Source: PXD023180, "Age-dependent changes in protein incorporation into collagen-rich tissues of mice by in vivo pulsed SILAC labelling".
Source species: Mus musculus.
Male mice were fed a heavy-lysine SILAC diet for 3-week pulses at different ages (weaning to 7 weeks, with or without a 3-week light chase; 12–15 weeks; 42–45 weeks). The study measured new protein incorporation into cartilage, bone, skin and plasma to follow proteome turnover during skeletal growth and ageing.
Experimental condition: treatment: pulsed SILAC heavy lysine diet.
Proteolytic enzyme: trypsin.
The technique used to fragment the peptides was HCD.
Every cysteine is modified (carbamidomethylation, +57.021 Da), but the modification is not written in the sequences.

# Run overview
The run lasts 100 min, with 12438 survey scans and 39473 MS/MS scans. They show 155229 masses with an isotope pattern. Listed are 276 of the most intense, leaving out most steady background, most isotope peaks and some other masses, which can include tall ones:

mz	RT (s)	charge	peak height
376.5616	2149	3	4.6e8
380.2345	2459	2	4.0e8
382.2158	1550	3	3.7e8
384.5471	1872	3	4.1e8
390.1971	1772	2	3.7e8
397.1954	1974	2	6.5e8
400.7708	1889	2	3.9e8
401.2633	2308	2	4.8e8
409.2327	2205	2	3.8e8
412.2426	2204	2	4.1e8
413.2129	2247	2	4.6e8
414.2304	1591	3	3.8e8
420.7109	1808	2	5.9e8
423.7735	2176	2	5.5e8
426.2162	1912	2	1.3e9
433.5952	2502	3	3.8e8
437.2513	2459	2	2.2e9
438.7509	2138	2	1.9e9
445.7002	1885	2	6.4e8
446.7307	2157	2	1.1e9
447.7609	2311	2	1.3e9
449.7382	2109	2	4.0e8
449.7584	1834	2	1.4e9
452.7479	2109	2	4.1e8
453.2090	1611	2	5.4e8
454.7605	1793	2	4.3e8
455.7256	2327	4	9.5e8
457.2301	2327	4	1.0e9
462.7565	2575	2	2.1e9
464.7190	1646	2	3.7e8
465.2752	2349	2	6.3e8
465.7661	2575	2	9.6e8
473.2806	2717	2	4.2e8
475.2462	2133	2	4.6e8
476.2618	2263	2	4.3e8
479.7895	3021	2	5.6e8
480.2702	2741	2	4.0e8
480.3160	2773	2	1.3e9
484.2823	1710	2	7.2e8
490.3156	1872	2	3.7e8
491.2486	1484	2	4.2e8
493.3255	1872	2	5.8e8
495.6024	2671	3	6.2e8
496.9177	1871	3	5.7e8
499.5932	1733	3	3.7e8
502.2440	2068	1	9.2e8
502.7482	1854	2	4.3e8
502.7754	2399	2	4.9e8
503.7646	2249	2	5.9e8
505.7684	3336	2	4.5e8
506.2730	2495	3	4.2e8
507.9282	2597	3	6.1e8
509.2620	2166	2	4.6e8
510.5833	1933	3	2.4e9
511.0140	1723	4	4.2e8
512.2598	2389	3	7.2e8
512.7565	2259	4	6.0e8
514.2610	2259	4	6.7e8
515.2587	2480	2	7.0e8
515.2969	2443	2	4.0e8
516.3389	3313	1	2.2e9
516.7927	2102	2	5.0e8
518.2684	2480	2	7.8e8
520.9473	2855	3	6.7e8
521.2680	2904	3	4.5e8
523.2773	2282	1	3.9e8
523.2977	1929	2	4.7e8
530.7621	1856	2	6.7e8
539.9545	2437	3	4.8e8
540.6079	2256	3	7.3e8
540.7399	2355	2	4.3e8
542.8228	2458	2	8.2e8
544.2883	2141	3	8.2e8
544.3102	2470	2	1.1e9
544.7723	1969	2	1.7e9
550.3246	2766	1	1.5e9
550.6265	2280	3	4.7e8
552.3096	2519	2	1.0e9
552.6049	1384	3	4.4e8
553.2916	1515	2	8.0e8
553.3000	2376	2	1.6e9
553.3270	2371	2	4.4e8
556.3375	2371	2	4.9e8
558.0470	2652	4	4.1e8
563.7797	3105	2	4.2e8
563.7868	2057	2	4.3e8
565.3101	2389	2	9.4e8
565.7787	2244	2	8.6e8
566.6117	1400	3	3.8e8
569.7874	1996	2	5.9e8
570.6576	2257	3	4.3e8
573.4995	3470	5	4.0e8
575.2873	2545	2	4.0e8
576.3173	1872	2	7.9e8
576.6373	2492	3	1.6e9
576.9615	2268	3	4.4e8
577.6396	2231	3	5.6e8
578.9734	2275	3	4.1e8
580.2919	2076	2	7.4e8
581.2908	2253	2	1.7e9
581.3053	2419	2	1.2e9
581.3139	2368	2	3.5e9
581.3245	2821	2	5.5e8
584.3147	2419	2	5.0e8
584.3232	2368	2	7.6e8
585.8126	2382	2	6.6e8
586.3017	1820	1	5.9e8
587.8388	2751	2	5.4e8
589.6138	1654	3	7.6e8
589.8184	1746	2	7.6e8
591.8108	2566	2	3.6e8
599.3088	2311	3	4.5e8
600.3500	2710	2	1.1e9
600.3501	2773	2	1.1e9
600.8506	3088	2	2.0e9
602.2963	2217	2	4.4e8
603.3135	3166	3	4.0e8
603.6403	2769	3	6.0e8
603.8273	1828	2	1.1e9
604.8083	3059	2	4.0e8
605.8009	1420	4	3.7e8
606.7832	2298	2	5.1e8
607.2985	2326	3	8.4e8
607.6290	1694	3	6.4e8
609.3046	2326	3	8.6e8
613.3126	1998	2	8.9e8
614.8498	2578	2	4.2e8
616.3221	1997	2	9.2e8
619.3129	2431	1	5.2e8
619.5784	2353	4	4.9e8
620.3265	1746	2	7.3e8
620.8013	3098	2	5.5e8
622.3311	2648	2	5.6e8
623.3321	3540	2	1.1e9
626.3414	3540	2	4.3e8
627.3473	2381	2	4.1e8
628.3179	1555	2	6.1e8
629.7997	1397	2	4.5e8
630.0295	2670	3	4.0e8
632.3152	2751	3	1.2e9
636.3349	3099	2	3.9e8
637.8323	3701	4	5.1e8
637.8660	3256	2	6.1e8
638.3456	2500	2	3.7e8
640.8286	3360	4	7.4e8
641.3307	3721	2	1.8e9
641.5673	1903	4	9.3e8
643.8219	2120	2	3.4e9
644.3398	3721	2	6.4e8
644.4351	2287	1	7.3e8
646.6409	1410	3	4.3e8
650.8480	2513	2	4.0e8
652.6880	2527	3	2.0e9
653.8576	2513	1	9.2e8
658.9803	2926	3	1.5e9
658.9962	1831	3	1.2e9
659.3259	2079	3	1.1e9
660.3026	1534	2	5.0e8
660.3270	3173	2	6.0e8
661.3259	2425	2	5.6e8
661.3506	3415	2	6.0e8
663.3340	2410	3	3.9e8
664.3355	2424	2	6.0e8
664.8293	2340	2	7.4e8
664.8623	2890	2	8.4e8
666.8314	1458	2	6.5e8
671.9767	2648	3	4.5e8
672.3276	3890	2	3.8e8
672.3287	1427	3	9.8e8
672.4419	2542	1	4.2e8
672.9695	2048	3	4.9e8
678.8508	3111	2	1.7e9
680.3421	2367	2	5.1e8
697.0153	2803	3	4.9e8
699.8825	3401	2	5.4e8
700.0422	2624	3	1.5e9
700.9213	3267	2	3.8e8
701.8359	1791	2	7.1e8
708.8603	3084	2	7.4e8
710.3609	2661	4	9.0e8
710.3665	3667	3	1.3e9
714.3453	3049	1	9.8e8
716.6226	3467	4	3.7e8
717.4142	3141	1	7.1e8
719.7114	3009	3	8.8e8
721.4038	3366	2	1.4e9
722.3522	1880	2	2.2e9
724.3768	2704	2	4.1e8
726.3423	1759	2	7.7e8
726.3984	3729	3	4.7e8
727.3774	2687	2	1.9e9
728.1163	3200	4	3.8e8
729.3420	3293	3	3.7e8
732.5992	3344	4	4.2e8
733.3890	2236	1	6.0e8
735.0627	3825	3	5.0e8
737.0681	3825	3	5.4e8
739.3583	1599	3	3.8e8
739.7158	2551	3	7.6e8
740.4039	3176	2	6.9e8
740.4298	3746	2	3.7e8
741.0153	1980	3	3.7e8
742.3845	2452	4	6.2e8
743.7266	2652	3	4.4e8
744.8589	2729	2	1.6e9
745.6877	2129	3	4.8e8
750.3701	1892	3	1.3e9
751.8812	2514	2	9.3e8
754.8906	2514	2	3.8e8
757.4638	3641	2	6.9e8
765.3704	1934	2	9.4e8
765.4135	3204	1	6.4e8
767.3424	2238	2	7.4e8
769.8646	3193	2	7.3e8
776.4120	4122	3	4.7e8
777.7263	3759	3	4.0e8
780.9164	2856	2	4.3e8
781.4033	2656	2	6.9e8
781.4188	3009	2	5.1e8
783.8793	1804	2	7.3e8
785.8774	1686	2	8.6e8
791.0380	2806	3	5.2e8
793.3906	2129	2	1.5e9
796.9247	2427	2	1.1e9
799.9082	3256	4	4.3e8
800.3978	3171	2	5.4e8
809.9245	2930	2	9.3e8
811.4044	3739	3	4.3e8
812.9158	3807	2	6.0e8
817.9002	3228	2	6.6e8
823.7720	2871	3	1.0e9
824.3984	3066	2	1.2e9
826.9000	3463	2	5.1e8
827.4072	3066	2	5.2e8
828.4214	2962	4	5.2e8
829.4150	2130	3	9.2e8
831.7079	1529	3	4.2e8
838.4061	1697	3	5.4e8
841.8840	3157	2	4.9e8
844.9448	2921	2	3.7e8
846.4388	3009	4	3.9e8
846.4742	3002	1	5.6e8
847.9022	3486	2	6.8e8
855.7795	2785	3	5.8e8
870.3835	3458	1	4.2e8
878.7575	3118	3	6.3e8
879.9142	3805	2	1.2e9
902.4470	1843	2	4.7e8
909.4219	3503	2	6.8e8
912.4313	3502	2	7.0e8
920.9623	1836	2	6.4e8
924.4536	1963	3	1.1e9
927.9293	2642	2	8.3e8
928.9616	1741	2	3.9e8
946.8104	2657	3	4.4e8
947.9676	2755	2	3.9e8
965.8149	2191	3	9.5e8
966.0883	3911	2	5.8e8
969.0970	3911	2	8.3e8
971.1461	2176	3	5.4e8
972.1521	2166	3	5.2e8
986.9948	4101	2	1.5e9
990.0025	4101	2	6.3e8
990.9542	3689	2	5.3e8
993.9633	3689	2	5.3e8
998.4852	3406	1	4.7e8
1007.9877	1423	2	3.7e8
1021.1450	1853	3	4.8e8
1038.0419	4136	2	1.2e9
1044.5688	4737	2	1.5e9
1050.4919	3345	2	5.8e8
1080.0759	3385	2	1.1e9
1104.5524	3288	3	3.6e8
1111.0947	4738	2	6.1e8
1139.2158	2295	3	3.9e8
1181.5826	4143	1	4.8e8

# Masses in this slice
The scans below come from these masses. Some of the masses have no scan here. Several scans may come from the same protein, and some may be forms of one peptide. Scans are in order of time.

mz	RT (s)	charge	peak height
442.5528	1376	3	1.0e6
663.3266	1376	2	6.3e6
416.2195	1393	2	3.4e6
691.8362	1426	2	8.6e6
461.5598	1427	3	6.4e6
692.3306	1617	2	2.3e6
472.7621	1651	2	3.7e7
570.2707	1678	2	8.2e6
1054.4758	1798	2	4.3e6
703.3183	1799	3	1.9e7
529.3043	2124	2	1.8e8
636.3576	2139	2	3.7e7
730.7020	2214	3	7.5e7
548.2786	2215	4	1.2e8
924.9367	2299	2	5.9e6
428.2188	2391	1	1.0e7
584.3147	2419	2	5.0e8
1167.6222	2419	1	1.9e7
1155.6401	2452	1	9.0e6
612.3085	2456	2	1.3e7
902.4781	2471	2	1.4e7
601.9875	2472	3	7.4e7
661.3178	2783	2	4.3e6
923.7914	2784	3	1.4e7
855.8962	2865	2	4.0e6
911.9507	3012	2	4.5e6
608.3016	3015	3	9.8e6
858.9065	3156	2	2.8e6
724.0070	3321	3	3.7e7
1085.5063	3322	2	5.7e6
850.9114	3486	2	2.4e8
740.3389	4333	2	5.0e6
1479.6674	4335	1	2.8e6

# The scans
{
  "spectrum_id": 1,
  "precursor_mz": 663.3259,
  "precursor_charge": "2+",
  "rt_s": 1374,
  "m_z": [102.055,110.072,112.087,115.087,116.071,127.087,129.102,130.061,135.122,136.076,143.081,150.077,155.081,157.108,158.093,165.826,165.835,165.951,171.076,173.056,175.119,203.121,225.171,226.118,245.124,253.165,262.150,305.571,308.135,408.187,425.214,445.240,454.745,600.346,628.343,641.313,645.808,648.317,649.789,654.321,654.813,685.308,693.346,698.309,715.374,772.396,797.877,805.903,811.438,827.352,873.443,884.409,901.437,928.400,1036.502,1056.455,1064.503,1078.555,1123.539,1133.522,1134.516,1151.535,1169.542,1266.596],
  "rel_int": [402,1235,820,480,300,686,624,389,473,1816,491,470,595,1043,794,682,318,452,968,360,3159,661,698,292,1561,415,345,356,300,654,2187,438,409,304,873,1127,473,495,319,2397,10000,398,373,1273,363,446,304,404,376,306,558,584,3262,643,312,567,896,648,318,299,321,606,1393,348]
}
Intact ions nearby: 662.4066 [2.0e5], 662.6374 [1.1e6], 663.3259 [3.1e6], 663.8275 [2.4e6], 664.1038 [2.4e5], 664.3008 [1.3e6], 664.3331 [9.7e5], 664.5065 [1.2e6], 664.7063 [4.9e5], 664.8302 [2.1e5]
Matched peaks:
imm. E	102.055
imm. R-NH3	112.087
imm. Y	136.076
y1-H2O	157.108
y1-NH3	158.093
y1	175.119
y2-NH3	245.124
b2-NH3	253.165
y2	262.150
y3-NH3	408.187
y3	425.214
a5	600.346
b5	628.343
p-H2O²⁺	654.321
p-NH3²⁺	654.813
y6	698.309
b6	715.374
b7	772.396
y7	827.352
a8	873.443
b8-NH3	884.409
b8	901.437
y8	928.400
a9	1036.502
y9	1056.455
b9	1064.503
a10	1123.539
b10-H2O	1133.522
b10-NH3	1134.516
b10	1151.535
y10	1169.542
Possible peptides: {"RLQTESGEYSR": "secure, 99%"}
Protein: Myosin-1 (Myh1, Q5SX40)

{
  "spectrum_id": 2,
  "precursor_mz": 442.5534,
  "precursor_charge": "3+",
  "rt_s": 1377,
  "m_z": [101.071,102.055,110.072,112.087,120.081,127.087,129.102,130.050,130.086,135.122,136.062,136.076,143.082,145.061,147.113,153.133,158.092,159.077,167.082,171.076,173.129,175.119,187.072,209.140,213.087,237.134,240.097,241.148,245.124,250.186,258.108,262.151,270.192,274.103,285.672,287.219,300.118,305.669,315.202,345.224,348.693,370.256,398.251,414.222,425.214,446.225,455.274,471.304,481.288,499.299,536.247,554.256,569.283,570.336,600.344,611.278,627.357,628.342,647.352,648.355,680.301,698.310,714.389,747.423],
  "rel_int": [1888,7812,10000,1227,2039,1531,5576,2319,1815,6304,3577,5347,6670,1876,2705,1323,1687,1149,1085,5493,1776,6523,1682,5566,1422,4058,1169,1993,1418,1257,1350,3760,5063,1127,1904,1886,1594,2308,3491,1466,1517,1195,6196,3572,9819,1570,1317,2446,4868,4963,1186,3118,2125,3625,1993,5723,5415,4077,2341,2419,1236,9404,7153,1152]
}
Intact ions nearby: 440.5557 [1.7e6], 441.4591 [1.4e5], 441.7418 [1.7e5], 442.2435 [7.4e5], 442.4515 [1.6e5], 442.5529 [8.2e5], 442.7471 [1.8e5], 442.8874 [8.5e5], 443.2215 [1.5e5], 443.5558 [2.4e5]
Same neutral mass as scan 1, in a different charge state and at about the same time. Shared peaks include scan 1's b5, y1, y2, y3 and y6.
Matched peaks:
imm. Q	101.071
imm. E	102.055
imm. R-NH3	112.087
b2-NH3²⁺	127.087
imm. Y	136.076
y1-NH3	158.092
y1	175.119
b4-H2O²⁺	241.148
y2-NH3	245.124
y2	262.151
b2	270.192
int(ESG)	274.103
b5-H2O²⁺	305.669
a3	370.256
b3	398.251
y3	425.214
a4	471.304
b4-H2O	481.288
b4	499.299
y4-H2O	536.247
y4	554.256
a5	600.344
y5	611.278
b5	628.342
y6-H2O	680.301
y6	698.310
Possible peptides: {"RLQTESGEYSR": "secure, 99%"}
Protein: Myosin-1 (Myh1, Q5SX40)

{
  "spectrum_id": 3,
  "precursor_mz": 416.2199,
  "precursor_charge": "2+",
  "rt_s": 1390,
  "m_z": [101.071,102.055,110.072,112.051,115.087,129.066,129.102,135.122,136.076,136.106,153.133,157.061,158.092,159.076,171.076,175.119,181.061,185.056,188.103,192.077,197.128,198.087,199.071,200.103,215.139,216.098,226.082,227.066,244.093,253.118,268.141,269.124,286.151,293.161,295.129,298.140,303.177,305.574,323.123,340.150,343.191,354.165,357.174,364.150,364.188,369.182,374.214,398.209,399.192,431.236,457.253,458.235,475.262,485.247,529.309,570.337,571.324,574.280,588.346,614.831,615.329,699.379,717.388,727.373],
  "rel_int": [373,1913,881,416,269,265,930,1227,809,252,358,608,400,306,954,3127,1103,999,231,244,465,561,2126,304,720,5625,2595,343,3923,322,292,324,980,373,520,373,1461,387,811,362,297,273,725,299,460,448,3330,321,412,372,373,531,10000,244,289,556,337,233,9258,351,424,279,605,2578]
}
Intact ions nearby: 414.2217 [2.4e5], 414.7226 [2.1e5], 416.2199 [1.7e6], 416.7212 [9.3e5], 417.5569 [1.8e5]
Matched peaks:
imm. Q	101.071
imm. E	102.055
y1-NH3	158.092
y1	175.119
int(LT-H2O)	197.128
int(AQ)	200.103
int(LT)	215.139
a2	216.098
b2-H2O	226.082
b2-NH3	227.066
b2	244.093
y2-NH3	286.151
y2	303.177
b3-NH3	340.150
b3	357.174
y3	374.214
y4-H2O	457.253
y4-NH3	458.235
y4	475.262
y5-H2O	570.337
y5-NH3	571.324
y5	588.346
y6-H2O	699.379
y6	717.388
Possible peptides: {"NELTAQR": "secure, 99%"}
Protein: Myosin-1 (Myh1, Q5SX40) (or a close relative)

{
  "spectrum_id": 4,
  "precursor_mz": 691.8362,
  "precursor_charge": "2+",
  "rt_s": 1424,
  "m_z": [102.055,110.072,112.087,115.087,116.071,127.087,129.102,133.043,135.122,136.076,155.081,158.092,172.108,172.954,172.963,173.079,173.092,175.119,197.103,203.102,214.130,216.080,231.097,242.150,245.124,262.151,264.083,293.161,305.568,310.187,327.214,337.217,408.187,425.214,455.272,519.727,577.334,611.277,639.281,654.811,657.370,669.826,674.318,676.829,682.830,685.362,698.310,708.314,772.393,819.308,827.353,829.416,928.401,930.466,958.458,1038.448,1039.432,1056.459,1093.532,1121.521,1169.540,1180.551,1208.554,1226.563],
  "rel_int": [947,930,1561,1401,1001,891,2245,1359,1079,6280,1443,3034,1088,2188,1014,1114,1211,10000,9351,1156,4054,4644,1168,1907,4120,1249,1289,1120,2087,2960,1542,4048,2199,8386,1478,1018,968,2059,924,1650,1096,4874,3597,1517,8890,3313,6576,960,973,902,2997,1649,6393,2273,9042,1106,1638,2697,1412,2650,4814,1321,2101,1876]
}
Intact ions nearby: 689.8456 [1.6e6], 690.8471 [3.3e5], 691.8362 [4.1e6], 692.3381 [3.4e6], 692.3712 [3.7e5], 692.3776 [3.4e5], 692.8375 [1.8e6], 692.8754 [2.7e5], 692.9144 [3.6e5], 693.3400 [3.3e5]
Against scan 2, the neutral mass is about 57.02 Da heavier. The peaks in common include that scan's y1, y2, y3, y5 and y6. Shifted by that mass: scan 2's b2 to 327.214 (b3 here), b3 to 455.272 (b4 here), b5 to 685.362 (b6 here).
Matched peaks:
imm. E	102.055
imm. R-NH3	112.087
imm. Y	136.076
y1-NH3	158.092
y1	175.119
b2-NH3	197.103
int(TE-CO)	203.102
b2	214.130
int(TE)	231.097
int(LQ)	242.150
y2-NH3	245.124
y2	262.151
b3-NH3	310.187
b3	327.214
y3-NH3	408.187
y3	425.214
b4	455.272
y9-H2O²⁺	519.727
y5	611.277
y11-NH3²⁺	654.811
a6	657.370
p-H2O²⁺	682.830
b6	685.362
y6	698.310
b7	772.393
y7	827.353
b8	829.416
y8	928.401
a9	930.466
b9	958.458
y9-H2O	1038.448
y9-NH3	1039.432
y9	1056.459
a10	1093.532
b10	1121.521
y10	1169.540
a11	1180.551
b11	1208.554
Possible peptides: {"GRLQTESGEYSR": "secure, 99%"}
Protein: Myosin-1 (Myh1, Q5SX40)

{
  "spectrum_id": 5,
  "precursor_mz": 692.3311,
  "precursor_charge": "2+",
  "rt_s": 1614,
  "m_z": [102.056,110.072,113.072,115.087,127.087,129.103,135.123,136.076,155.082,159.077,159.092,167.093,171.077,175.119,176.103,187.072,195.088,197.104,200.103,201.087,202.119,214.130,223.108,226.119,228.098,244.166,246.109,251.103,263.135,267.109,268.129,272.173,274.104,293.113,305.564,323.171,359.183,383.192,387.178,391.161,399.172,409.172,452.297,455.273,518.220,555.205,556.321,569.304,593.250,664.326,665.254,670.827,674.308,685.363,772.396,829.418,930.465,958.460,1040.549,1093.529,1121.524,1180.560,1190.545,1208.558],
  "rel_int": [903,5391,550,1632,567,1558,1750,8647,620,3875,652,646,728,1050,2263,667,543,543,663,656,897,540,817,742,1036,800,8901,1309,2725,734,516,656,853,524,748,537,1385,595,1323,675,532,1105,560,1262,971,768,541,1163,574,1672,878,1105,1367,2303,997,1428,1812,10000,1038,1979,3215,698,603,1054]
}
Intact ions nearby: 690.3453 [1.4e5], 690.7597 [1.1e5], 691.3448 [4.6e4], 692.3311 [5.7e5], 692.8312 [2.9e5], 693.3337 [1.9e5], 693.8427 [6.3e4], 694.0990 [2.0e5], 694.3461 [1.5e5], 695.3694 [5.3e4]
Relative to scan 4, this peptide measures about 0.99 Da heavier. Recurring here: scan 4's b2, b4, b6, b7, b8, b9, b10 and b11. Shifted by that mass: that scan's y1 to 176.103, y2 to 263.135.
Matched peaks:
imm. E	102.056
imm. Y	136.076
y1-NH3	159.077
y1	176.103
int(GE)	187.072
b2-NH3	197.104
b2	214.130
int(YS-CO)	223.108
y2-NH3	246.109
int(YS)	251.103
y2	263.135
int(ESG)	274.104
int(EY)	293.113
y3-NH3	409.172
b4	455.273
b5	556.321
b6	685.363
b7	772.396
b8	829.418
a9	930.465
b9	958.460
a10	1093.529
b10	1121.524
a11	1180.560
b11-H2O	1190.545
b11	1208.558
Possible peptides: {"GRLQTESGEYSR(cit)": "probable, 90%"}
Protein: Myosin-1 (Myh1, Q5SX40)

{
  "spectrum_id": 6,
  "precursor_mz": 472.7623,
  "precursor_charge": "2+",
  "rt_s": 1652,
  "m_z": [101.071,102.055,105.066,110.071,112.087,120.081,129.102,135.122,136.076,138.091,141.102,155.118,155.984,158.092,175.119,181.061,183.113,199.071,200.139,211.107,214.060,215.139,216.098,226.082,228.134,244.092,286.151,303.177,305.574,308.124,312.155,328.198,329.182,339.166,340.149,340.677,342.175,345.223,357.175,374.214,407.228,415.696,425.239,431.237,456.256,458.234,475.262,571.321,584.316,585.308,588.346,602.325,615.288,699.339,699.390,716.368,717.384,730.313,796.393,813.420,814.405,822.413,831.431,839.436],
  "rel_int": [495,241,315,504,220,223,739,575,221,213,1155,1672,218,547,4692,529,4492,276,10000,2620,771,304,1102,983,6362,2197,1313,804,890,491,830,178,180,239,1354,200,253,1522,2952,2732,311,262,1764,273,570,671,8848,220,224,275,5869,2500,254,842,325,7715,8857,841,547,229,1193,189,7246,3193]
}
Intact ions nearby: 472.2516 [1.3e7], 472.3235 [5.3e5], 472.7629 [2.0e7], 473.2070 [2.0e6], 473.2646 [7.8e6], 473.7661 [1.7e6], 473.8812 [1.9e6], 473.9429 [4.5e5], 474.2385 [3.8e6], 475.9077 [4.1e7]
Relative to scan 3, the neutral mass is about 113.08 Da heavier. Shared peaks include that scan's y1, y2, y3, y4, y5 and y6. Shifted by that mass: scan 3's b2 to 357.175 (b3 here).
Matched peaks:
imm. Q	101.071
imm. E	102.055
imm. R-NH3	112.087
y1-NH3	158.092
y1	175.119
a2	200.139
b2-NH3	211.107
int(LT)	215.139
int(NE-CO)	216.098
int(NE-H2O)	226.082
b2	228.134
int(NE)	244.092
y2-NH3	286.151
y2	303.177
a3	329.182
b3-H2O	339.166
b3-NH3	340.149
b3	357.175
y3	374.214
y4-NH3	458.234
y4	475.262
y5-NH3	571.321
y5	588.346
y6	717.384
y7-H2O	813.420
y7-NH3	814.405
y7	831.431
Possible peptides: {"INELTAQR": "secure, 99%"}
Protein: Myosin-1 (Myh1, Q5SX40) (or a close relative)

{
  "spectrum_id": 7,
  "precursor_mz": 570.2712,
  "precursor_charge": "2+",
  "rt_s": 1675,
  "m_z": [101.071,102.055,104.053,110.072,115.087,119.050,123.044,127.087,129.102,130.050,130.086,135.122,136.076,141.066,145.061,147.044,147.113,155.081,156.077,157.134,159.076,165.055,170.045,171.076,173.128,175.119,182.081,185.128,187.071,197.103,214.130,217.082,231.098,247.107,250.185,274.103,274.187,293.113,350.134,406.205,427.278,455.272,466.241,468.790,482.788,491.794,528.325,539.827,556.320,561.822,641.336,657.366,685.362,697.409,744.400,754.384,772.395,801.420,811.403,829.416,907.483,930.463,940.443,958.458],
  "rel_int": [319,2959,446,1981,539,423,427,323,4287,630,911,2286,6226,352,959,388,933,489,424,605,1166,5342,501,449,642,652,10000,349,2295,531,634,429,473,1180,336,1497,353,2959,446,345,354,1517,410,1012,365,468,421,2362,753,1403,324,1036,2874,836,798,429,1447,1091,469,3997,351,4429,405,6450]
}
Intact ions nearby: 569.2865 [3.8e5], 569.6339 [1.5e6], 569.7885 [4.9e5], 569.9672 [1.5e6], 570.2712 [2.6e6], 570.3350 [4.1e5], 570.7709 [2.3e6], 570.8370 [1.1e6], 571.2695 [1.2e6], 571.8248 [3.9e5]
Compared with scan 4, this peptide measures about 243.13 Da lighter. Recurring here: that scan's b2, b4, b6, b7, b8 and b9. Shifted by that mass: that scan's y3 to 182.081 (y1 here).
Matched peaks:
imm. Q	101.071
imm. E	102.055
imm. Y	136.076
int(SG)	145.061
int(GE-CO)	159.076
y1	182.081
int(GE)	187.071
b2-NH3	197.103
b2	214.130
int(ES)	217.082
int(TE)	231.098
int(ESG)	274.103
y2-H2O	293.113
y3-H2O	350.134
b8-H2O²⁺	406.205
a4	427.278
b4	455.272
a5	528.325
b5	556.320
a6	657.366
b6	685.362
a7	744.400
b7-H2O	754.384
b7	772.395
a8	801.420
b8-H2O	811.403
b8	829.416
a9	930.463
b9-H2O	940.443
b9	958.458
Possible peptides: {"GRLQTESGEY": "secure, 99%"}
Protein: Myosin-1 (Myh1, Q5SX40)

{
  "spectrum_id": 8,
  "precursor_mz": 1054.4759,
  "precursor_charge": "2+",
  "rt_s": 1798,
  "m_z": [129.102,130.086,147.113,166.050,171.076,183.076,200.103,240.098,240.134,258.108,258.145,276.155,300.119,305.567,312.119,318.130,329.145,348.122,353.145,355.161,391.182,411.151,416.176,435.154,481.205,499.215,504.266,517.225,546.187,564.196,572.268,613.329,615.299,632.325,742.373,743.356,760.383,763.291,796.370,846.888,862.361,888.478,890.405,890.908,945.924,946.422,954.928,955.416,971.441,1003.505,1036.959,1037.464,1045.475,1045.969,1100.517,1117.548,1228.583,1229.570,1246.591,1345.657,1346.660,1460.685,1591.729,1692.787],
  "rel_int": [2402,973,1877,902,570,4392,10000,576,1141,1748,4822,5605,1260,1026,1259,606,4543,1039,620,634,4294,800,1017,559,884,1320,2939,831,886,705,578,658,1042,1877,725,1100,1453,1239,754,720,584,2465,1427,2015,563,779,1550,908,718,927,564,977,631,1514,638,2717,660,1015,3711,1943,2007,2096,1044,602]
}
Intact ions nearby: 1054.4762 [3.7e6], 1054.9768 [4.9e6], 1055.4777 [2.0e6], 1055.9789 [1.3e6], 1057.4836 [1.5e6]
Matched peaks:
y1-H2O	129.102
y1-NH3	130.086
y1	147.113
b2-NH3	183.076
b2	200.103
int(QE-H2O)	240.098
int(QE)	258.108
y2-H2O	258.145
y2	276.155
int(EST-H2O)	300.119
b3-NH3	312.119
int(EST)	318.130
b3	329.145
int(TMD)	348.122
y3	391.182
b4	416.176
int(STMD)	435.154
b5-H2O	499.215
y4	504.266
b5	517.225
y5-NH3	615.299
y5	632.325
y6-H2O	742.373
y6-NH3	743.356
y6	760.383
b7	763.291
y13²⁺	796.370
y14²⁺	846.888
b8	862.361
y7	888.478
y15²⁺	890.405
y15²⁺ isotope	890.908
y16-H2O²⁺	945.924
y16-NH3²⁺	946.422
y16²⁺	954.928
y8	1003.505
p-H2O²⁺	1045.475
p-NH3²⁺	1045.969
y9-NH3	1100.517
y9	1117.548
y10-H2O	1228.583
y10-NH3	1229.570
y10	1246.591
y11	1345.657
y11 isotope	1346.660
y12	1460.685
y13	1591.729
y14	1692.787
Possible peptides: {"AQESTMDVENDKQQLDEK": "secure, 99%"}
Protein: Myosin-1 (Myh1, Q5SX40)

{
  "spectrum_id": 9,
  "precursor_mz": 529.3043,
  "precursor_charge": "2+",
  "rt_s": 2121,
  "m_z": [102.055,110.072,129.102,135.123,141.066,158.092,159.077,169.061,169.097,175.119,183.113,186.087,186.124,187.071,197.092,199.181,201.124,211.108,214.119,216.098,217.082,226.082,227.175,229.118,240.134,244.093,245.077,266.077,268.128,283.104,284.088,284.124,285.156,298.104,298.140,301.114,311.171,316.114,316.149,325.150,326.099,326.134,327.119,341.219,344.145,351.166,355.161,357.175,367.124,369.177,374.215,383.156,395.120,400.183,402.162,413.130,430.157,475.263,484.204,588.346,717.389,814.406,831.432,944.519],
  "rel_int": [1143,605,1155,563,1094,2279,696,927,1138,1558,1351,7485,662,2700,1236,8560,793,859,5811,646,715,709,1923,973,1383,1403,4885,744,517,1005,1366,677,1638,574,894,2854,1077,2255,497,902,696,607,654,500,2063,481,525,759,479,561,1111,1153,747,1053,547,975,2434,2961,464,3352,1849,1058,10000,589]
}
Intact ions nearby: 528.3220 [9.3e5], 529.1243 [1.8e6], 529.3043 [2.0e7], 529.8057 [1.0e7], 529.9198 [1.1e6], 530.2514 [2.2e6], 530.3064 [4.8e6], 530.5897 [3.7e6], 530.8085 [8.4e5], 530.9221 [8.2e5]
Against scan 6, this peptide measures about 113.08 Da heavier. Shared peaks include scan 6's y1, y3, y4, y5, y6 and y7. Shifted by that mass: scan 6's b2 to 341.219 (b3 here).
Matched peaks:
imm. E	102.055
y1-NH3	158.092
y1	175.119
a2	199.181
b2	227.175
b3	341.219
int(INE)	357.175
y3	374.215
y4	475.263
y5	588.346
y6	717.389
y7-NH3	814.406
y7	831.432
y8	944.519
Possible peptides: {"LINELTAQR": "secure, 99%"}
Protein: Myosin-1 (Myh1, Q5SX40) (or a close relative)

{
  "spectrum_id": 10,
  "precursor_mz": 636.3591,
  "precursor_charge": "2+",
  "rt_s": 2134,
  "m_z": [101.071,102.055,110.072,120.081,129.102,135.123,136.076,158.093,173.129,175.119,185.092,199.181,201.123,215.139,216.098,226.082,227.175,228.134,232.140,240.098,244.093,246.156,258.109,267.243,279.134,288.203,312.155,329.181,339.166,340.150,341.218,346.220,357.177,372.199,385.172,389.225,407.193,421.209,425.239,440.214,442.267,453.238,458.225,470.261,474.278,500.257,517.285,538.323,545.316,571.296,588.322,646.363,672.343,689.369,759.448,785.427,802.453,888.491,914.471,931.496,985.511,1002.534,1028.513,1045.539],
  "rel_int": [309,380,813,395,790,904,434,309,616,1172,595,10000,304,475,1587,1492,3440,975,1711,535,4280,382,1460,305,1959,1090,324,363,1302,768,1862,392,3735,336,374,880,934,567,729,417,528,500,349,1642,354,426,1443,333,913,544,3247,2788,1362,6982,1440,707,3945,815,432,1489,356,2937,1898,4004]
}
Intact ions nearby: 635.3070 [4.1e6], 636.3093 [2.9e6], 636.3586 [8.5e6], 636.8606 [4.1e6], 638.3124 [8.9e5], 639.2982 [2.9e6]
Against scan 9, the neutral mass is about 214.11 Da heavier. The peaks in common include that scan's b2, b3 and y1. Shifted by that mass: that scan's y3 to 588.322 (y5 here), y4 to 689.369 (y6 here), y5 to 802.453 (y7 here), y6 to 931.496 (y8 here), y7 to 1045.539 (y9 here).
Matched peaks:
imm. Q	101.071
imm. E	102.055
y1-NH3	158.093
y1	175.119
a2	199.181
int(LT)	215.139
int(NE-CO)	216.098
int(NE-H2O)	226.082
b2	227.175
int(IN)	228.134
y2	232.140
int(NE)	244.093
int(INE-H2O)	339.166
b3	341.218
int(INE)	357.177
y3-NH3	372.199
y3	389.225
a4	442.267
b4-NH3	453.238
int(NELT)	458.225
b4	470.261
y4-NH3	500.257
y4	517.285
y5-NH3	571.296
y5	588.322
y6-NH3	672.343
y6	689.369
y7-NH3	785.427
y7	802.453
y8-NH3	914.471
y8	931.496
y9-NH3	1028.513
y9	1045.539
Possible peptides: {"LINELTAQR(cit)GR": "probable, 90%"}
Protein: Myosin-1 (Myh1, Q5SX40)

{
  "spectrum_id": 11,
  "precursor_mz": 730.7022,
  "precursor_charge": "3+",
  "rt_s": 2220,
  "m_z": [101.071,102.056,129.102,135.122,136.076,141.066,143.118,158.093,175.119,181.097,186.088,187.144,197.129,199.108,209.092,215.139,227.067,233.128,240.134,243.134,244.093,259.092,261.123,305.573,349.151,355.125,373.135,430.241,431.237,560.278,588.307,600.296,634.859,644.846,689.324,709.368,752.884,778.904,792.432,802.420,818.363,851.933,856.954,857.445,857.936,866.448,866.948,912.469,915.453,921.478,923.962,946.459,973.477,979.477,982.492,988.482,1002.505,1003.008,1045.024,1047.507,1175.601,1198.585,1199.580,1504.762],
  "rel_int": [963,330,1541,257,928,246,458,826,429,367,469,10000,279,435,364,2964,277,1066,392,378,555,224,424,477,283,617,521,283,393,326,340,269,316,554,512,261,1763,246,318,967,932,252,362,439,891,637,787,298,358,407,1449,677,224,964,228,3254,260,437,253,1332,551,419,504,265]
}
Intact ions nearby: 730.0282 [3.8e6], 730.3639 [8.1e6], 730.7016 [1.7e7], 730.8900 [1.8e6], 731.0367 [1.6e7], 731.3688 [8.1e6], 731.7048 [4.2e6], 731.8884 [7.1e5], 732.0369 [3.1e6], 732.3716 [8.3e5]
Matched peaks:
imm. Q	101.071
imm. E	102.056
y1-NH3	158.093
y1	175.119
a2	187.144
b2-H2O	197.129
b2	215.139
int(LE)	243.134
int(DQ)	244.093
int(EE)	259.092
int(EDQ-H2O)	355.125
int(EDQ)	373.135
y3	431.237
y4	560.278
y9²⁺	588.307
y10²⁺	644.846
y5	689.324
y11²⁺	709.368
y12²⁺	752.884
y13²⁺	802.420
y6	818.363
y14-H2O²⁺	857.445
y14-NH3²⁺	857.936
y14²⁺	866.448
y14²⁺ isotope	866.948
y15-NH3²⁺	915.453
y15²⁺	923.962
y7	946.459
y16-H2O²⁺	979.477
y16²⁺	988.482
y17²⁺	1045.024
y8	1047.507
y9	1175.601
y12	1504.762
Possible peptides: {"TLEDQVSELKTKEEEQQR": "secure, 99%"}
Protein: Myosin-1 (Myh1, Q5SX40)

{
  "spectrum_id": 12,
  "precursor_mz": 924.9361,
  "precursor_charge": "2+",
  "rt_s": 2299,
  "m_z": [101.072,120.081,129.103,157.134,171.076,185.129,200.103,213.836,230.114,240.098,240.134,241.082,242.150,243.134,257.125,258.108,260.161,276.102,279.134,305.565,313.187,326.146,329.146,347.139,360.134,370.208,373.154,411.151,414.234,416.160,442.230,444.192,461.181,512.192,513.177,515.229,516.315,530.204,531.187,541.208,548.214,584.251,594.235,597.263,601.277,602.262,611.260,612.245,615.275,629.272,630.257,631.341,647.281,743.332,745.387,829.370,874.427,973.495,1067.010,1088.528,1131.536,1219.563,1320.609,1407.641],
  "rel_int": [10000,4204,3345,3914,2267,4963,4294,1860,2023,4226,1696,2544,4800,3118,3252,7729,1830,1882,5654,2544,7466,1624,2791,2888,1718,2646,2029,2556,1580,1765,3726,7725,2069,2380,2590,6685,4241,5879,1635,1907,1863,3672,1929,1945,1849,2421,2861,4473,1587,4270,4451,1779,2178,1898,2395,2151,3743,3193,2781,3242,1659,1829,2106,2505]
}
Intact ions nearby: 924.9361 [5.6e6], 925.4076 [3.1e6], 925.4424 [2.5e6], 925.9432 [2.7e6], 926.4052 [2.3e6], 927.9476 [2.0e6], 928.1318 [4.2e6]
Matched peaks:
imm. Q	101.072
a2	157.134
b2	185.129
y2-H2O	242.150
y2-NH3	243.134
y2	260.161
b3	313.187
int(AQE)	329.146
y3-H2O	370.208
a4	414.234
b4	442.230
y4	516.315
y10-H2O²⁺	601.277
y5	631.341
b7-H2O	743.332
y6	745.387
y7	874.427
y8	973.495
y9	1088.528
y10	1219.563
y11	1320.609
y12	1407.641
Possible peptides: {"LAQESTMDVENDKQQL": "secure, 99%"}
Protein: Myosin-1 (Myh1, Q5SX40)

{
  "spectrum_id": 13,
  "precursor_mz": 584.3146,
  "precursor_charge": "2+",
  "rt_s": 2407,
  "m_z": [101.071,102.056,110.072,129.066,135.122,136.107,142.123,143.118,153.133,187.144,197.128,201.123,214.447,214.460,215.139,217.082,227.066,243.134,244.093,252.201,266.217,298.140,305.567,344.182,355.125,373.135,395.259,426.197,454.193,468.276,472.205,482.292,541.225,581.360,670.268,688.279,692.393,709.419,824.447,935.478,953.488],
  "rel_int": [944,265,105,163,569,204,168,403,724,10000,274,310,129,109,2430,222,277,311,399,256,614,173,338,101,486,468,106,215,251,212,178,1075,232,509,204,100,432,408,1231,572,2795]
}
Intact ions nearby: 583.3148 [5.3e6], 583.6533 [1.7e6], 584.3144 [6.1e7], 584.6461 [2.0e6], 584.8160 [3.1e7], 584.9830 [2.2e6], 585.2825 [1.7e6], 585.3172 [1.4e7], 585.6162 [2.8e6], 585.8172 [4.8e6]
Against scan 11, this peptide measures about 1022.47 Da lighter. Recurring here: scan 11's b2. Moved by the same mass: that scan's y9 to 153.133 (y1 here), y12 to 482.292 (y4 here).
Matched peaks:
imm. Q	101.071
imm. E	102.056
y1-H2O	135.122
y1-NH3	136.107
y1	153.133
a2	187.144
b2-H2O	197.128
b2	215.139
int(SE)	217.082
int(LE)	243.134
int(DQ)	244.093
y2	266.217
b3	344.182
int(EDQ-H2O)	355.125
int(EDQ)	373.135
y3	395.259
int(EDQV)	472.205
y4	482.292
y5	581.360
y6-NH3	692.393
y6	709.419
y7	824.447
y8-H2O	935.478
y8	953.488
Possible peptides: {"TLEDQVSELK(+6)": "secure, 99%"}
Protein: Myosin-1 (Myh1, Q5SX40) (or a close relative)

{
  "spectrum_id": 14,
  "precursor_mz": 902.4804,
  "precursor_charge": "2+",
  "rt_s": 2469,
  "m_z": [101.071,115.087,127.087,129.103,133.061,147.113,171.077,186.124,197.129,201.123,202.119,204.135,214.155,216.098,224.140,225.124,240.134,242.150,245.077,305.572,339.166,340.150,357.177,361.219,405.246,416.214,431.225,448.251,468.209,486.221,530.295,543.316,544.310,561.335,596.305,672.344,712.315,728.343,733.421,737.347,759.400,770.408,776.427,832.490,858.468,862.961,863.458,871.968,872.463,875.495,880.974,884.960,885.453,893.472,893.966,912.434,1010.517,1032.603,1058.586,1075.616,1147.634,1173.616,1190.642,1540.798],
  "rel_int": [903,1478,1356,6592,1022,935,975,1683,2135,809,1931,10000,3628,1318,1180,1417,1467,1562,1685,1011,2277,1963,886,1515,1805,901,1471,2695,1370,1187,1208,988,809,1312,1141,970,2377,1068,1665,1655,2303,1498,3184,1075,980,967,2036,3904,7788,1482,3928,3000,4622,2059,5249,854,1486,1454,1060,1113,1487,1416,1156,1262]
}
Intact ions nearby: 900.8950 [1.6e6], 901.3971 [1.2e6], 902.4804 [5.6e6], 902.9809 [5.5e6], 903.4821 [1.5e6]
Matched peaks:
a1	101.071
y1-H2O	129.103
y1	147.113
y2-H2O	186.124
int(SL)	201.123
y2	204.135
a2	214.155
int(SQ)	216.098
b2-H2O	224.140
b2-NH3	225.124
b2	242.150
int(DE)	245.077
b3-H2O	339.166
b3-NH3	340.150
b3	357.177
y3	361.219
int(SQLS)	416.214
y4-NH3	431.225
y4	448.251
b4-H2O	468.209
b4	486.221
y5-NH3	544.310
y5	561.335
b5-H2O	596.305
b6-NH3	712.315
y7-NH3	759.400
y7	776.427
y8-NH3	858.468
y8	875.495
p-H2O²⁺	893.472
p-NH3²⁺	893.966
b8-NH3	912.434
b9-H2O	1010.517
y10-NH3	1058.586
y10	1075.616
y11-NH3	1173.616
y11	1190.642
Possible peptides: {"QLDEKDSLVSQLSR(cit)GK": "probable, 90%"}
Protein: Myosin-1 (Myh1, Q5SX40)

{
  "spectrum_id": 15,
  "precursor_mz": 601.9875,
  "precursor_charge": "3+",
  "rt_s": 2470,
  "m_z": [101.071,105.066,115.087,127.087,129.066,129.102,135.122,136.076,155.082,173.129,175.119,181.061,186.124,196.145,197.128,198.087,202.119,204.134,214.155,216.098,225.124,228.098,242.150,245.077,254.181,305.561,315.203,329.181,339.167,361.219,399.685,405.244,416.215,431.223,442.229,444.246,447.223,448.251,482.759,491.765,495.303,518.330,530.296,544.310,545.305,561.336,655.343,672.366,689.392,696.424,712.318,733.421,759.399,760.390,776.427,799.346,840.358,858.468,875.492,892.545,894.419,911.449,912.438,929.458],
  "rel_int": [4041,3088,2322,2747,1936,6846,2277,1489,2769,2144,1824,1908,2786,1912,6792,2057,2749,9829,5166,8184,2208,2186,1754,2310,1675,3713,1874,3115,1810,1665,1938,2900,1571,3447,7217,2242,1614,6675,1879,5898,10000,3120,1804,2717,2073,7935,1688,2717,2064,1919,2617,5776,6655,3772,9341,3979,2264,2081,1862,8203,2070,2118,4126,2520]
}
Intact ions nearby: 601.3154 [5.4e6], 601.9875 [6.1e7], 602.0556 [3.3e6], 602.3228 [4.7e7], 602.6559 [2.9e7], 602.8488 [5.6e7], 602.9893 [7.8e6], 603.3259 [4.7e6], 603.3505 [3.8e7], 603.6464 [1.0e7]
Same neutral mass as scan 14, at another charge and at about the same time. Shared peaks include that scan's b2, y2, y3, y4, y5, y7 and y8.
Matched peaks:
a1	101.071
y1-H2O	129.102
y2-H2O	186.124
int(SQ-H2O)	198.087
y2	204.134
a2	214.155
int(SQ)	216.098
b2-NH3	225.124
b2	242.150
int(DE)	245.077
a3	329.181
b3-H2O	339.167
y3	361.219
b7-H2O²⁺	399.685
int(SQLS)	416.215
y4-NH3	431.223
int(KDSL)	444.246
y4	448.251
y5-NH3	544.310
y5	561.336
y6-NH3	672.366
y6	689.392
b6-NH3	712.318
y7-NH3	759.399
y7	776.427
b7-NH3	799.346
y8-NH3	858.468
y8	875.492
b8-H2O	911.449
b8-NH3	912.438
b8	929.458
Possible peptides: {"QLDEKDSLVSQLSR(cit)GK": "probable, 90%"}
Protein: Myosin-1 (Myh1, Q5SX40)

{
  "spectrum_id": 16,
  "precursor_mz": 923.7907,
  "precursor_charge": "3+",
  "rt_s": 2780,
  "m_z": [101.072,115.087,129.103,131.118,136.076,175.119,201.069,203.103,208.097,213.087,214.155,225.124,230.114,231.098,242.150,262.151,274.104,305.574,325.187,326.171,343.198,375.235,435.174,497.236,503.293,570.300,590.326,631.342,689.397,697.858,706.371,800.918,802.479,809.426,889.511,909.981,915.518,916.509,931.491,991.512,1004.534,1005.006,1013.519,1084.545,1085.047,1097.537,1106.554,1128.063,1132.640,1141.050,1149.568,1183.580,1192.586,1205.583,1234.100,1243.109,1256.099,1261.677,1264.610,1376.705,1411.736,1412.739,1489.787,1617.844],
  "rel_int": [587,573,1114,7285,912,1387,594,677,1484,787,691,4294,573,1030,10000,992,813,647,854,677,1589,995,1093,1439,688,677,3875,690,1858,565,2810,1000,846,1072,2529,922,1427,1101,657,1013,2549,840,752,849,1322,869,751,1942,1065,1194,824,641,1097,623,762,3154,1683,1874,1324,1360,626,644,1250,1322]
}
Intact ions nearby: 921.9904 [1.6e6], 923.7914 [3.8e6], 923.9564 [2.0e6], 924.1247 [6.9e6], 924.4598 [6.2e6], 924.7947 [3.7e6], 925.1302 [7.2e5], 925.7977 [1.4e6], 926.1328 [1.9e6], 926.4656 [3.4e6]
Matched peaks:
imm. Q	101.072
imm. Y	136.076
y1	175.119
int(TE-CO)	203.103
int(TE-H2O)	213.087
a2	214.155
b2-NH3	225.124
int(QT)	230.114
int(TE)	231.098
b2	242.150
y2	262.151
int(ESG)	274.104
b3-H2O	325.187
b3-NH3	326.171
b3	343.198
y3	375.235
y4	503.293
y5	590.326
y11²⁺	631.342
y6	689.397
y14-NH3²⁺	800.918
y7	802.479
y14²⁺	809.426
y8	889.511
y16²⁺	931.491
y9	1004.534
y19-NH3²⁺	1097.537
y10	1132.640
y20-NH3²⁺	1141.050
y20²⁺	1149.568
y21-NH3²⁺	1205.583
y22-NH3²⁺	1256.099
y11	1261.677
y22²⁺	1264.610
y12	1376.705
y13	1489.787
y14	1617.844
Possible peptides: {"LQTESGEYSR(cit)QLDEKDSLVSQLSR": "probable, 90%"}
Protein: Myosin-1 (Myh1, Q5SX40)

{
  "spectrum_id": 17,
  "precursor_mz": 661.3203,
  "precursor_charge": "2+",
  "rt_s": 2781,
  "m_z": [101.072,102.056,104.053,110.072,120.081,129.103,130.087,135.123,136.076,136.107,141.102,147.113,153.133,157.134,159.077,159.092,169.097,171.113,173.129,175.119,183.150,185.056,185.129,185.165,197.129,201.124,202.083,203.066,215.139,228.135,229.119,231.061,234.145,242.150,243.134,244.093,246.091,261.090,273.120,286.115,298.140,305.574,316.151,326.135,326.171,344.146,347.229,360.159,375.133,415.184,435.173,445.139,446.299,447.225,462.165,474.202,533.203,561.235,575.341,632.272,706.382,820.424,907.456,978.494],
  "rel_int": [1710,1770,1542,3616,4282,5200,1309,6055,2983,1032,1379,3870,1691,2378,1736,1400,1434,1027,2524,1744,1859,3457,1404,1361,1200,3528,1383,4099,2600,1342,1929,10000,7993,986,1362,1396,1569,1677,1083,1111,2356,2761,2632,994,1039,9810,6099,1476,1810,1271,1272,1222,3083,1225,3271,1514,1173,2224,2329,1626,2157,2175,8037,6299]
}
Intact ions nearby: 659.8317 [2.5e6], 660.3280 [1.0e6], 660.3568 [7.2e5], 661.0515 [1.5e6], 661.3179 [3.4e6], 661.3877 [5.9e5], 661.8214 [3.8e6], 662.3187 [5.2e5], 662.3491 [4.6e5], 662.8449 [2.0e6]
Matched peaks:
imm. E	102.056
imm. M	104.053
y1-H2O	129.103
y1-NH3	130.087
y1	147.113
int(LA-CO)	157.134
int(AS)	159.077
int(IS-CO)	173.129
int(LA)	185.129
int(IS)	201.124
int(SN)	202.083
a2	203.066
int(DL)	229.119
b2	231.061
y2	234.145
int(NM)	246.091
int(ME)	261.090
int(ASN)	273.120
a3	316.151
b3-H2O	326.135
b3	344.146
y3	347.229
int(MEV)	360.159
int(NME)	375.133
b4	415.184
y4	446.299
int(SNME)	462.165
int(NMEV)	474.202
y5	575.341
y6	706.382
y7	820.424
y8	907.456
y9	978.494
Possible peptides: {"DDLASNMEVISK": "secure, 99%"}
Protein: Myosin-1 (Myh1, Q5SX40)

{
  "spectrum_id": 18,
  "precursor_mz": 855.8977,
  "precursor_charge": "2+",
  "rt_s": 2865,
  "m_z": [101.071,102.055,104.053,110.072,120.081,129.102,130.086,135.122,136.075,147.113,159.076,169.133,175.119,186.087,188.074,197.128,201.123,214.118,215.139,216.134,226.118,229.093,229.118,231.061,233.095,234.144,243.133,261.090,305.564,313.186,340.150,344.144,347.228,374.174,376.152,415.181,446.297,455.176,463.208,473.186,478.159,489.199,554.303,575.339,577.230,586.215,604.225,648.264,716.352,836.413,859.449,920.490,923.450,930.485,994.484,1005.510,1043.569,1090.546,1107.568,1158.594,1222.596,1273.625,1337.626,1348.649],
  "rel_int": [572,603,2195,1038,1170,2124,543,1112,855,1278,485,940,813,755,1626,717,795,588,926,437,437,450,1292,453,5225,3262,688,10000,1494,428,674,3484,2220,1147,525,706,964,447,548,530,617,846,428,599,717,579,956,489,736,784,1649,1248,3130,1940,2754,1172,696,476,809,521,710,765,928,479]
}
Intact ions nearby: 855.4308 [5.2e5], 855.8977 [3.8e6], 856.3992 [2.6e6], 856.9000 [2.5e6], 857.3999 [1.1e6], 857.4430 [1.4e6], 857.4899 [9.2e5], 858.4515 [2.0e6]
Relative to scan 17, this peptide measures about 389.15 Da heavier. Shared peaks include scan 17's y1, y2, y3, y4 and y5.
Matched peaks:
imm. E	102.055
imm. M	104.053
y1-H2O	129.102
y1-NH3	130.086
y1	147.113
int(AS)	159.076
int(IS)	201.123
int(EI-CO)	215.139
y2-H2O	216.134
int(ID)	229.118
int(DD)	231.061
a2	233.095
y2	234.144
int(EI)	243.133
b2	261.090
int(IDD)	344.144
y3	347.228
b3	374.174
int(M(ox)EV)	376.152
int(DDLA)	415.181
y4	446.297
int(EIDD)	473.186
int(SNM(ox)E)	478.159
b4	489.199
y5	575.339
b5-H2O	586.215
b5	604.225
y7	836.413
y8-CH4SO	859.449
y8	923.450
y9-CH4SO	930.485
y9	994.484
y10-CH4SO	1043.569
y10-NH3	1090.546
y10	1107.568
y11-CH4SO	1158.594
y11	1222.596
y12-CH4SO	1273.625
y12	1337.626
Possible peptides: {"MEIDDLASNM(ox)EVISK": "secure, 99%"}
Protein: Myosin-1 (Myh1, Q5SX40)

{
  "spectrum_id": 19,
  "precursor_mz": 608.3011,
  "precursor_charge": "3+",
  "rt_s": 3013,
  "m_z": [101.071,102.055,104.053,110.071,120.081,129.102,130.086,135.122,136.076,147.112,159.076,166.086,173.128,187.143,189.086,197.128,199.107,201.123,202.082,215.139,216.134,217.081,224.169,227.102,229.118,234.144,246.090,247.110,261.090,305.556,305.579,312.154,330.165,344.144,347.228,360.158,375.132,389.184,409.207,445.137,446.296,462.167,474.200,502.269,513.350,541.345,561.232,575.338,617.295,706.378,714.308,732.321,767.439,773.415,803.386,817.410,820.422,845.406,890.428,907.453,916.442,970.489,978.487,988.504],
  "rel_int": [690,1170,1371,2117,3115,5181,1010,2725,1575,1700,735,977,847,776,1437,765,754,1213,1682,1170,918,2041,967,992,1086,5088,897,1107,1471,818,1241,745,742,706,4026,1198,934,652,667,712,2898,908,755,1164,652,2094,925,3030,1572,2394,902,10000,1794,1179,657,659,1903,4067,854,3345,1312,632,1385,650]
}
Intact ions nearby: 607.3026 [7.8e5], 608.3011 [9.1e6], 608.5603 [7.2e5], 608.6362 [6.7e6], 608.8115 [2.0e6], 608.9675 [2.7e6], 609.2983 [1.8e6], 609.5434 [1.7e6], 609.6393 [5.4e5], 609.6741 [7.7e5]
Compared with scan 17, the neutral mass is about 501.26 Da heavier. Recurring here: that scan's y2, y3, y4, y5, y6, y7, y8 and y9. Moved by the same mass: scan 17's b2 to 732.321 (b6 here), b3 to 845.406 (b7 here), b4 to 916.442 (b8 here).
Matched peaks:
imm. E	102.055
imm. M	104.053
y1-H2O	129.102
y1-NH3	130.086
y1	147.112
int(AS)	159.076
int(IS-CO)	173.128
int(IS)	201.123
int(SN)	202.082
y4-NH3²⁺	215.139
y2-H2O	216.134
int(ID)	229.118
y2	234.144
int(NM)	246.090
int(ME)	261.090
int(IDD)	344.144
y3	347.228
int(MEV)	360.158
int(NME)	375.132
b3	389.184
y4	446.296
int(SNME)	462.167
int(NMEV)	474.200
b4	502.269
y5	575.338
b5	617.295
y6	706.378
b6-H2O	714.308
b6	732.321
a7	817.410
y7	820.422
b7	845.406
y8-NH3	890.428
y8	907.453
b8	916.442
y9	978.487
Possible peptides: {"KMEIDDLASNMEVISK": "secure, 99%"}
Protein: Myosin-1 (Myh1, Q5SX40)

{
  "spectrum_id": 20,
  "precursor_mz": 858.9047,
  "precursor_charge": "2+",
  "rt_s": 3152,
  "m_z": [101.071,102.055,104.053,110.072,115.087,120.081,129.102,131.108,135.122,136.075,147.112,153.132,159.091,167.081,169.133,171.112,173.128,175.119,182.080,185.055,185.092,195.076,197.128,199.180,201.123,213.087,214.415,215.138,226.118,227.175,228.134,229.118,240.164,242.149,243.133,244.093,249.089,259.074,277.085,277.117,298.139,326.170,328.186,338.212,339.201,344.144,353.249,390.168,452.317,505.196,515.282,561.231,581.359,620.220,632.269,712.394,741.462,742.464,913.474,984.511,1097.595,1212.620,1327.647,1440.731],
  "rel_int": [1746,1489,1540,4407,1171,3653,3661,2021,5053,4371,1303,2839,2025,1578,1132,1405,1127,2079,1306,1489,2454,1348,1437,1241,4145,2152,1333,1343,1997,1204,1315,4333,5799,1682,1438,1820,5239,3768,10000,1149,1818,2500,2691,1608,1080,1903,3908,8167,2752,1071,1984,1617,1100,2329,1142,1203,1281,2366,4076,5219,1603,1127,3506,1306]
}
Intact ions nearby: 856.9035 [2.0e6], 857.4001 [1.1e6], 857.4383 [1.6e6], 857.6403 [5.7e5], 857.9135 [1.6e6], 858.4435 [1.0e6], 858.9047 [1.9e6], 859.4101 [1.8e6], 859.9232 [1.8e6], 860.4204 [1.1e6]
Against scan 18, this peptide measures about 6.01 Da heavier. Moved by the same mass: scan 18's y1 to 153.132, y2 to 240.164, y3 to 353.249, y4 to 452.317, y5 to 581.359.
Matched peaks:
imm. E	102.055
imm. M	104.053
y1-H2O	135.122
y1	153.132
int(IS-CO)	173.128
int(IS)	201.123
b2-CH4SO	213.087
int(EI-CO)	215.138
int(ID)	229.118
y2	240.164
int(EI)	243.133
a2	249.089
b2-H2O	259.074
b2	277.085
b3-CH4SO	326.170
int(IDD)	344.144
y3	353.249
b3	390.168
y4	452.317
b4	505.196
y5	581.359
b5	620.220
y6	712.394
y8	913.474
y9	984.511
y10	1097.595
y11	1212.620
y12	1327.647
y13	1440.731
Possible peptides: {"M(ox)EIDDLASNMEVISK(+6)": "probable, 90%"}
Protein: Myosin-1 (Myh1, Q5SX40)

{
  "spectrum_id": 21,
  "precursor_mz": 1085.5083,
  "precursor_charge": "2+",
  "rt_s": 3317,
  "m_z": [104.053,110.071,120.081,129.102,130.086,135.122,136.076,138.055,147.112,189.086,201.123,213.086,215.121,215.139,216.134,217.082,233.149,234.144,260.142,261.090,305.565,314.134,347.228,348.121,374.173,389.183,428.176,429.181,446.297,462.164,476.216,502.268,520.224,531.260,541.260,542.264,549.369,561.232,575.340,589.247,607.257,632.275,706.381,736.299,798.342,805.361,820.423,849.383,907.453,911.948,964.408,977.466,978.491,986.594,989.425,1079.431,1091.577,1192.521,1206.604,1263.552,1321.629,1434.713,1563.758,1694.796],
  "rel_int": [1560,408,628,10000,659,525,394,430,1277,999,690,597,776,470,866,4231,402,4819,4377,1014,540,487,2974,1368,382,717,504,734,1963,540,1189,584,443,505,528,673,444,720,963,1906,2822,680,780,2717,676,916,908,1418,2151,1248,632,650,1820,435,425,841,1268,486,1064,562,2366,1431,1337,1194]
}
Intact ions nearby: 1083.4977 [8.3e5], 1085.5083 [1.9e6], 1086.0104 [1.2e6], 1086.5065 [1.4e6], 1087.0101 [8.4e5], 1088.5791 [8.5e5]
Against scan 19, the neutral mass is about 347.12 Da heavier. Recurring here: that scan's y2, y3, y4, y5, y6, y7, y8 and y9. Moved by the same mass: that scan's b3 to 736.299 (b6 here), b4 to 849.383 (b7 here), b5 to 964.408 (b8 here), b6 to 1079.431 (b9 here), b7 to 1192.521 (b10 here).
Matched peaks:
imm. M	104.053
y1-H2O	129.102
y1-NH3	130.086
y1	147.112
a2	189.086
int(IS)	201.123
y2-H2O	216.134
b2	217.082
y2	234.144
int(MK)	260.142
int(EM)	261.090
y3	347.228
b3	348.121
int(MEI)	374.173
int(EMK)	389.183
y4	446.297
int(SNME)	462.164
b4	476.216
int(KMEI)	502.268
int(EMKM)	520.224
y5	575.340
b5-H2O	589.247
b5	607.257
y6	706.381
b6	736.299
b14²⁺	798.342
y7	820.423
b7	849.383
y8	907.453
y16²⁺	911.948
b8	964.408
y17²⁺	977.466
y9	978.491
b9	1079.431
y10	1091.577
b10	1192.521
y11	1206.604
b11	1263.552
y12	1321.629
y13	1434.713
y14	1563.758
y15	1694.796
Possible peptides: {"SEMKMEIDDLASNMEVISK": "secure, 99%"}
Protein: Myosin-1 (Myh1, Q5SX40)

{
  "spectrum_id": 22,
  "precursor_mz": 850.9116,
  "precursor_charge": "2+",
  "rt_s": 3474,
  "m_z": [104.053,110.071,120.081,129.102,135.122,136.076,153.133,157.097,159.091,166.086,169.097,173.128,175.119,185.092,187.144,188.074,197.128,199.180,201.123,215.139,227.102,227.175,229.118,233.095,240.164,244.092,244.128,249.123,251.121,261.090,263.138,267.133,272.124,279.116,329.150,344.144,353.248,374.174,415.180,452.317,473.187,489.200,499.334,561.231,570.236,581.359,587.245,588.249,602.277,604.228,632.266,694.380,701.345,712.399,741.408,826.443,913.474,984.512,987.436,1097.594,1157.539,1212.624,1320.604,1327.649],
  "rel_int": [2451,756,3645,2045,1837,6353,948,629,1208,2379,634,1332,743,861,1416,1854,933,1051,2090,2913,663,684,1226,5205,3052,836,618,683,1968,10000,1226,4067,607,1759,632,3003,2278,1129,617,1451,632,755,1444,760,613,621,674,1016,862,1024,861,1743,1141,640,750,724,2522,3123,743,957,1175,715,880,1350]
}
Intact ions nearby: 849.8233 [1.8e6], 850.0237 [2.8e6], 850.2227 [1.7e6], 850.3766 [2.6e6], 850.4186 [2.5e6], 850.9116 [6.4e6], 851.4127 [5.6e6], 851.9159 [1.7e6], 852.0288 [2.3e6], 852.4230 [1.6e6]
Relative to scan 20, the neutral mass is about 15.99 Da lighter. Shared peaks include scan 20's y4, y5, y6, y8, y9, y10, y11 and y12. Shifted by that mass: that scan's b3 to 374.174, b4 to 489.200, b5 to 604.228.
Matched peaks:
imm. M	104.053
y1-H2O	135.122
y1	153.133
a2	233.095
y2	240.164
b2	261.090
int(IDD)	344.144
y3	353.248
b3	374.174
int(DDLA)	415.180
y4	452.317
int(EIDD)	473.187
b4	489.200
y5	581.359
b5	604.228
y6	712.399
y7	826.443
y8	913.474
y9	984.512
y10	1097.594
y11	1212.624
y12	1327.649
Possible peptides: {"MEIDDLASNMEVISK(+6)": "secure, 99%"}
Protein: Myosin-1 (Myh1, Q5SX40)

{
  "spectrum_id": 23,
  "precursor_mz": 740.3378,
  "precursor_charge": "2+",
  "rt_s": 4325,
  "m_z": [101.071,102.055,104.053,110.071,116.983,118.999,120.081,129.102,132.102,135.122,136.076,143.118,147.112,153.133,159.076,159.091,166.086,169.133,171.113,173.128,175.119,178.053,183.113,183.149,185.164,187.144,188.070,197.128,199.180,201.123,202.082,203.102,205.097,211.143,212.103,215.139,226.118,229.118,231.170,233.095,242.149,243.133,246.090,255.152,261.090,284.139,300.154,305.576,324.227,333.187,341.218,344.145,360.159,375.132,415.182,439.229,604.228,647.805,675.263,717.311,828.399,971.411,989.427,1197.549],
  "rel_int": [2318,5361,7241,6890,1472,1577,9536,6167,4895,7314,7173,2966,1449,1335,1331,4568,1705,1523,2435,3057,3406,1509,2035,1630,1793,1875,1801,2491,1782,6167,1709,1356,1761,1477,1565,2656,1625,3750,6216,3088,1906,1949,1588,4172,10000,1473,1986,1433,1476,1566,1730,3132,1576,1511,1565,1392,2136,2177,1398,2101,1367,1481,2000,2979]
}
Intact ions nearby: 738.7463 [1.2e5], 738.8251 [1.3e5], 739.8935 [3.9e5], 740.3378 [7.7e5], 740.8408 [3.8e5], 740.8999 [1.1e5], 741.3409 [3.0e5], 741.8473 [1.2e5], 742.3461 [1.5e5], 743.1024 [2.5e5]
Compared with scan 22, this peptide measures about 221.15 Da lighter. Shared peaks include scan 22's b2 and b5. Shifted by that mass: scan 22's y3 to 132.102 (y1 here), y4 to 231.170 (y2 here).
Matched peaks:
imm. E	102.055
imm. M	104.053
y1	132.102
y2	231.170
a2	233.095
b2	261.090
int(DLA)	300.154
int(IDD)	344.145
int(MEV)	360.159
int(NME)	375.132
int(DDLA)	415.182
b5	604.228
b6	717.311
b9-H2O	971.411
b9	989.427
Possible peptides: {"MEIDDLASNMEVI": "secure, 99%"}
Protein: Myosin-1 (Myh1, Q5SX40)

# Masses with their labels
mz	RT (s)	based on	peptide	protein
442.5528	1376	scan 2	RLQTESGEYSR	Myh1
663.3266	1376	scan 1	RLQTESGEYSR	Myh1
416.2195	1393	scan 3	NELTAQR	Myh1 (or a close relative)
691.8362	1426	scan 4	GRLQTESGEYSR	Myh1
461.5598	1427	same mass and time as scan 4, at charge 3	GRLQTESGEYSR	Myh1
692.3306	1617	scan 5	GRLQTESGEYSR(cit)	Myh1
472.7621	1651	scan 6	INELTAQR	Myh1 (or a close relative)
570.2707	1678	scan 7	GRLQTESGEY	Myh1
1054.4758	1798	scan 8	AQESTMDVENDKQQLDEK	Myh1
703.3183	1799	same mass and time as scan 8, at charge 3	AQESTMDVENDKQQLDEK	Myh1
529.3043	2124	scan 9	LINELTAQR	Myh1 (or a close relative)
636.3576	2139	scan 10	LINELTAQR(cit)GR	Myh1
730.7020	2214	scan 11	TLEDQVSELKTKEEEQQR	Myh1
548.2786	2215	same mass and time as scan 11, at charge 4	TLEDQVSELKTKEEEQQR	Myh1
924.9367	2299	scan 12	LAQESTMDVENDKQQL	Myh1
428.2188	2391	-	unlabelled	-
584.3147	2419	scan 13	TLEDQVSELK(+6)	Myh1 (or a close relative)
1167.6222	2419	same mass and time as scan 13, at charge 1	TLEDQVSELK(+6)	Myh1 (or a close relative)
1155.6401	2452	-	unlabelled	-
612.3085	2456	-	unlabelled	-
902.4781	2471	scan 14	QLDEKDSLVSQLSR(cit)GK	Myh1
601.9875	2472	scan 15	QLDEKDSLVSQLSR(cit)GK	Myh1
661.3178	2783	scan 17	DDLASNMEVISK	Myh1
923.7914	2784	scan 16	LQTESGEYSR(cit)QLDEKDSLVSQLSR	Myh1
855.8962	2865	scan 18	MEIDDLASNM(ox)EVISK	Myh1
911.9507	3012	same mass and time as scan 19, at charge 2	KMEIDDLASNMEVISK	Myh1
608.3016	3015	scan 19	KMEIDDLASNMEVISK	Myh1
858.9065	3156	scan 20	M(ox)EIDDLASNMEVISK(+6)	Myh1
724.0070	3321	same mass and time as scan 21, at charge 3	SEMKMEIDDLASNMEVISK	Myh1
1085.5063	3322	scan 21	SEMKMEIDDLASNMEVISK	Myh1
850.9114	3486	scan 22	MEIDDLASNMEVISK(+6)	Myh1
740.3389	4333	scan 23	MEIDDLASNMEVI	Myh1
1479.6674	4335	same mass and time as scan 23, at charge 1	MEIDDLASNMEVI	Myh1

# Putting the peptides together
- Scans 1, 2, 3, 4, 5, 6, 7, 8, 9, 10, 11, 12, 13, 14, 15, 16, 17, 18, 19, 20, 21, 22 and 23: 18 peptides of Myosin-1 (Myh1, Q5SX40). These scans cover residues 1068-1086, 1229-1247 and 1258-1312 of its 1942 residues. 4 of the peptides could also come from a close relative.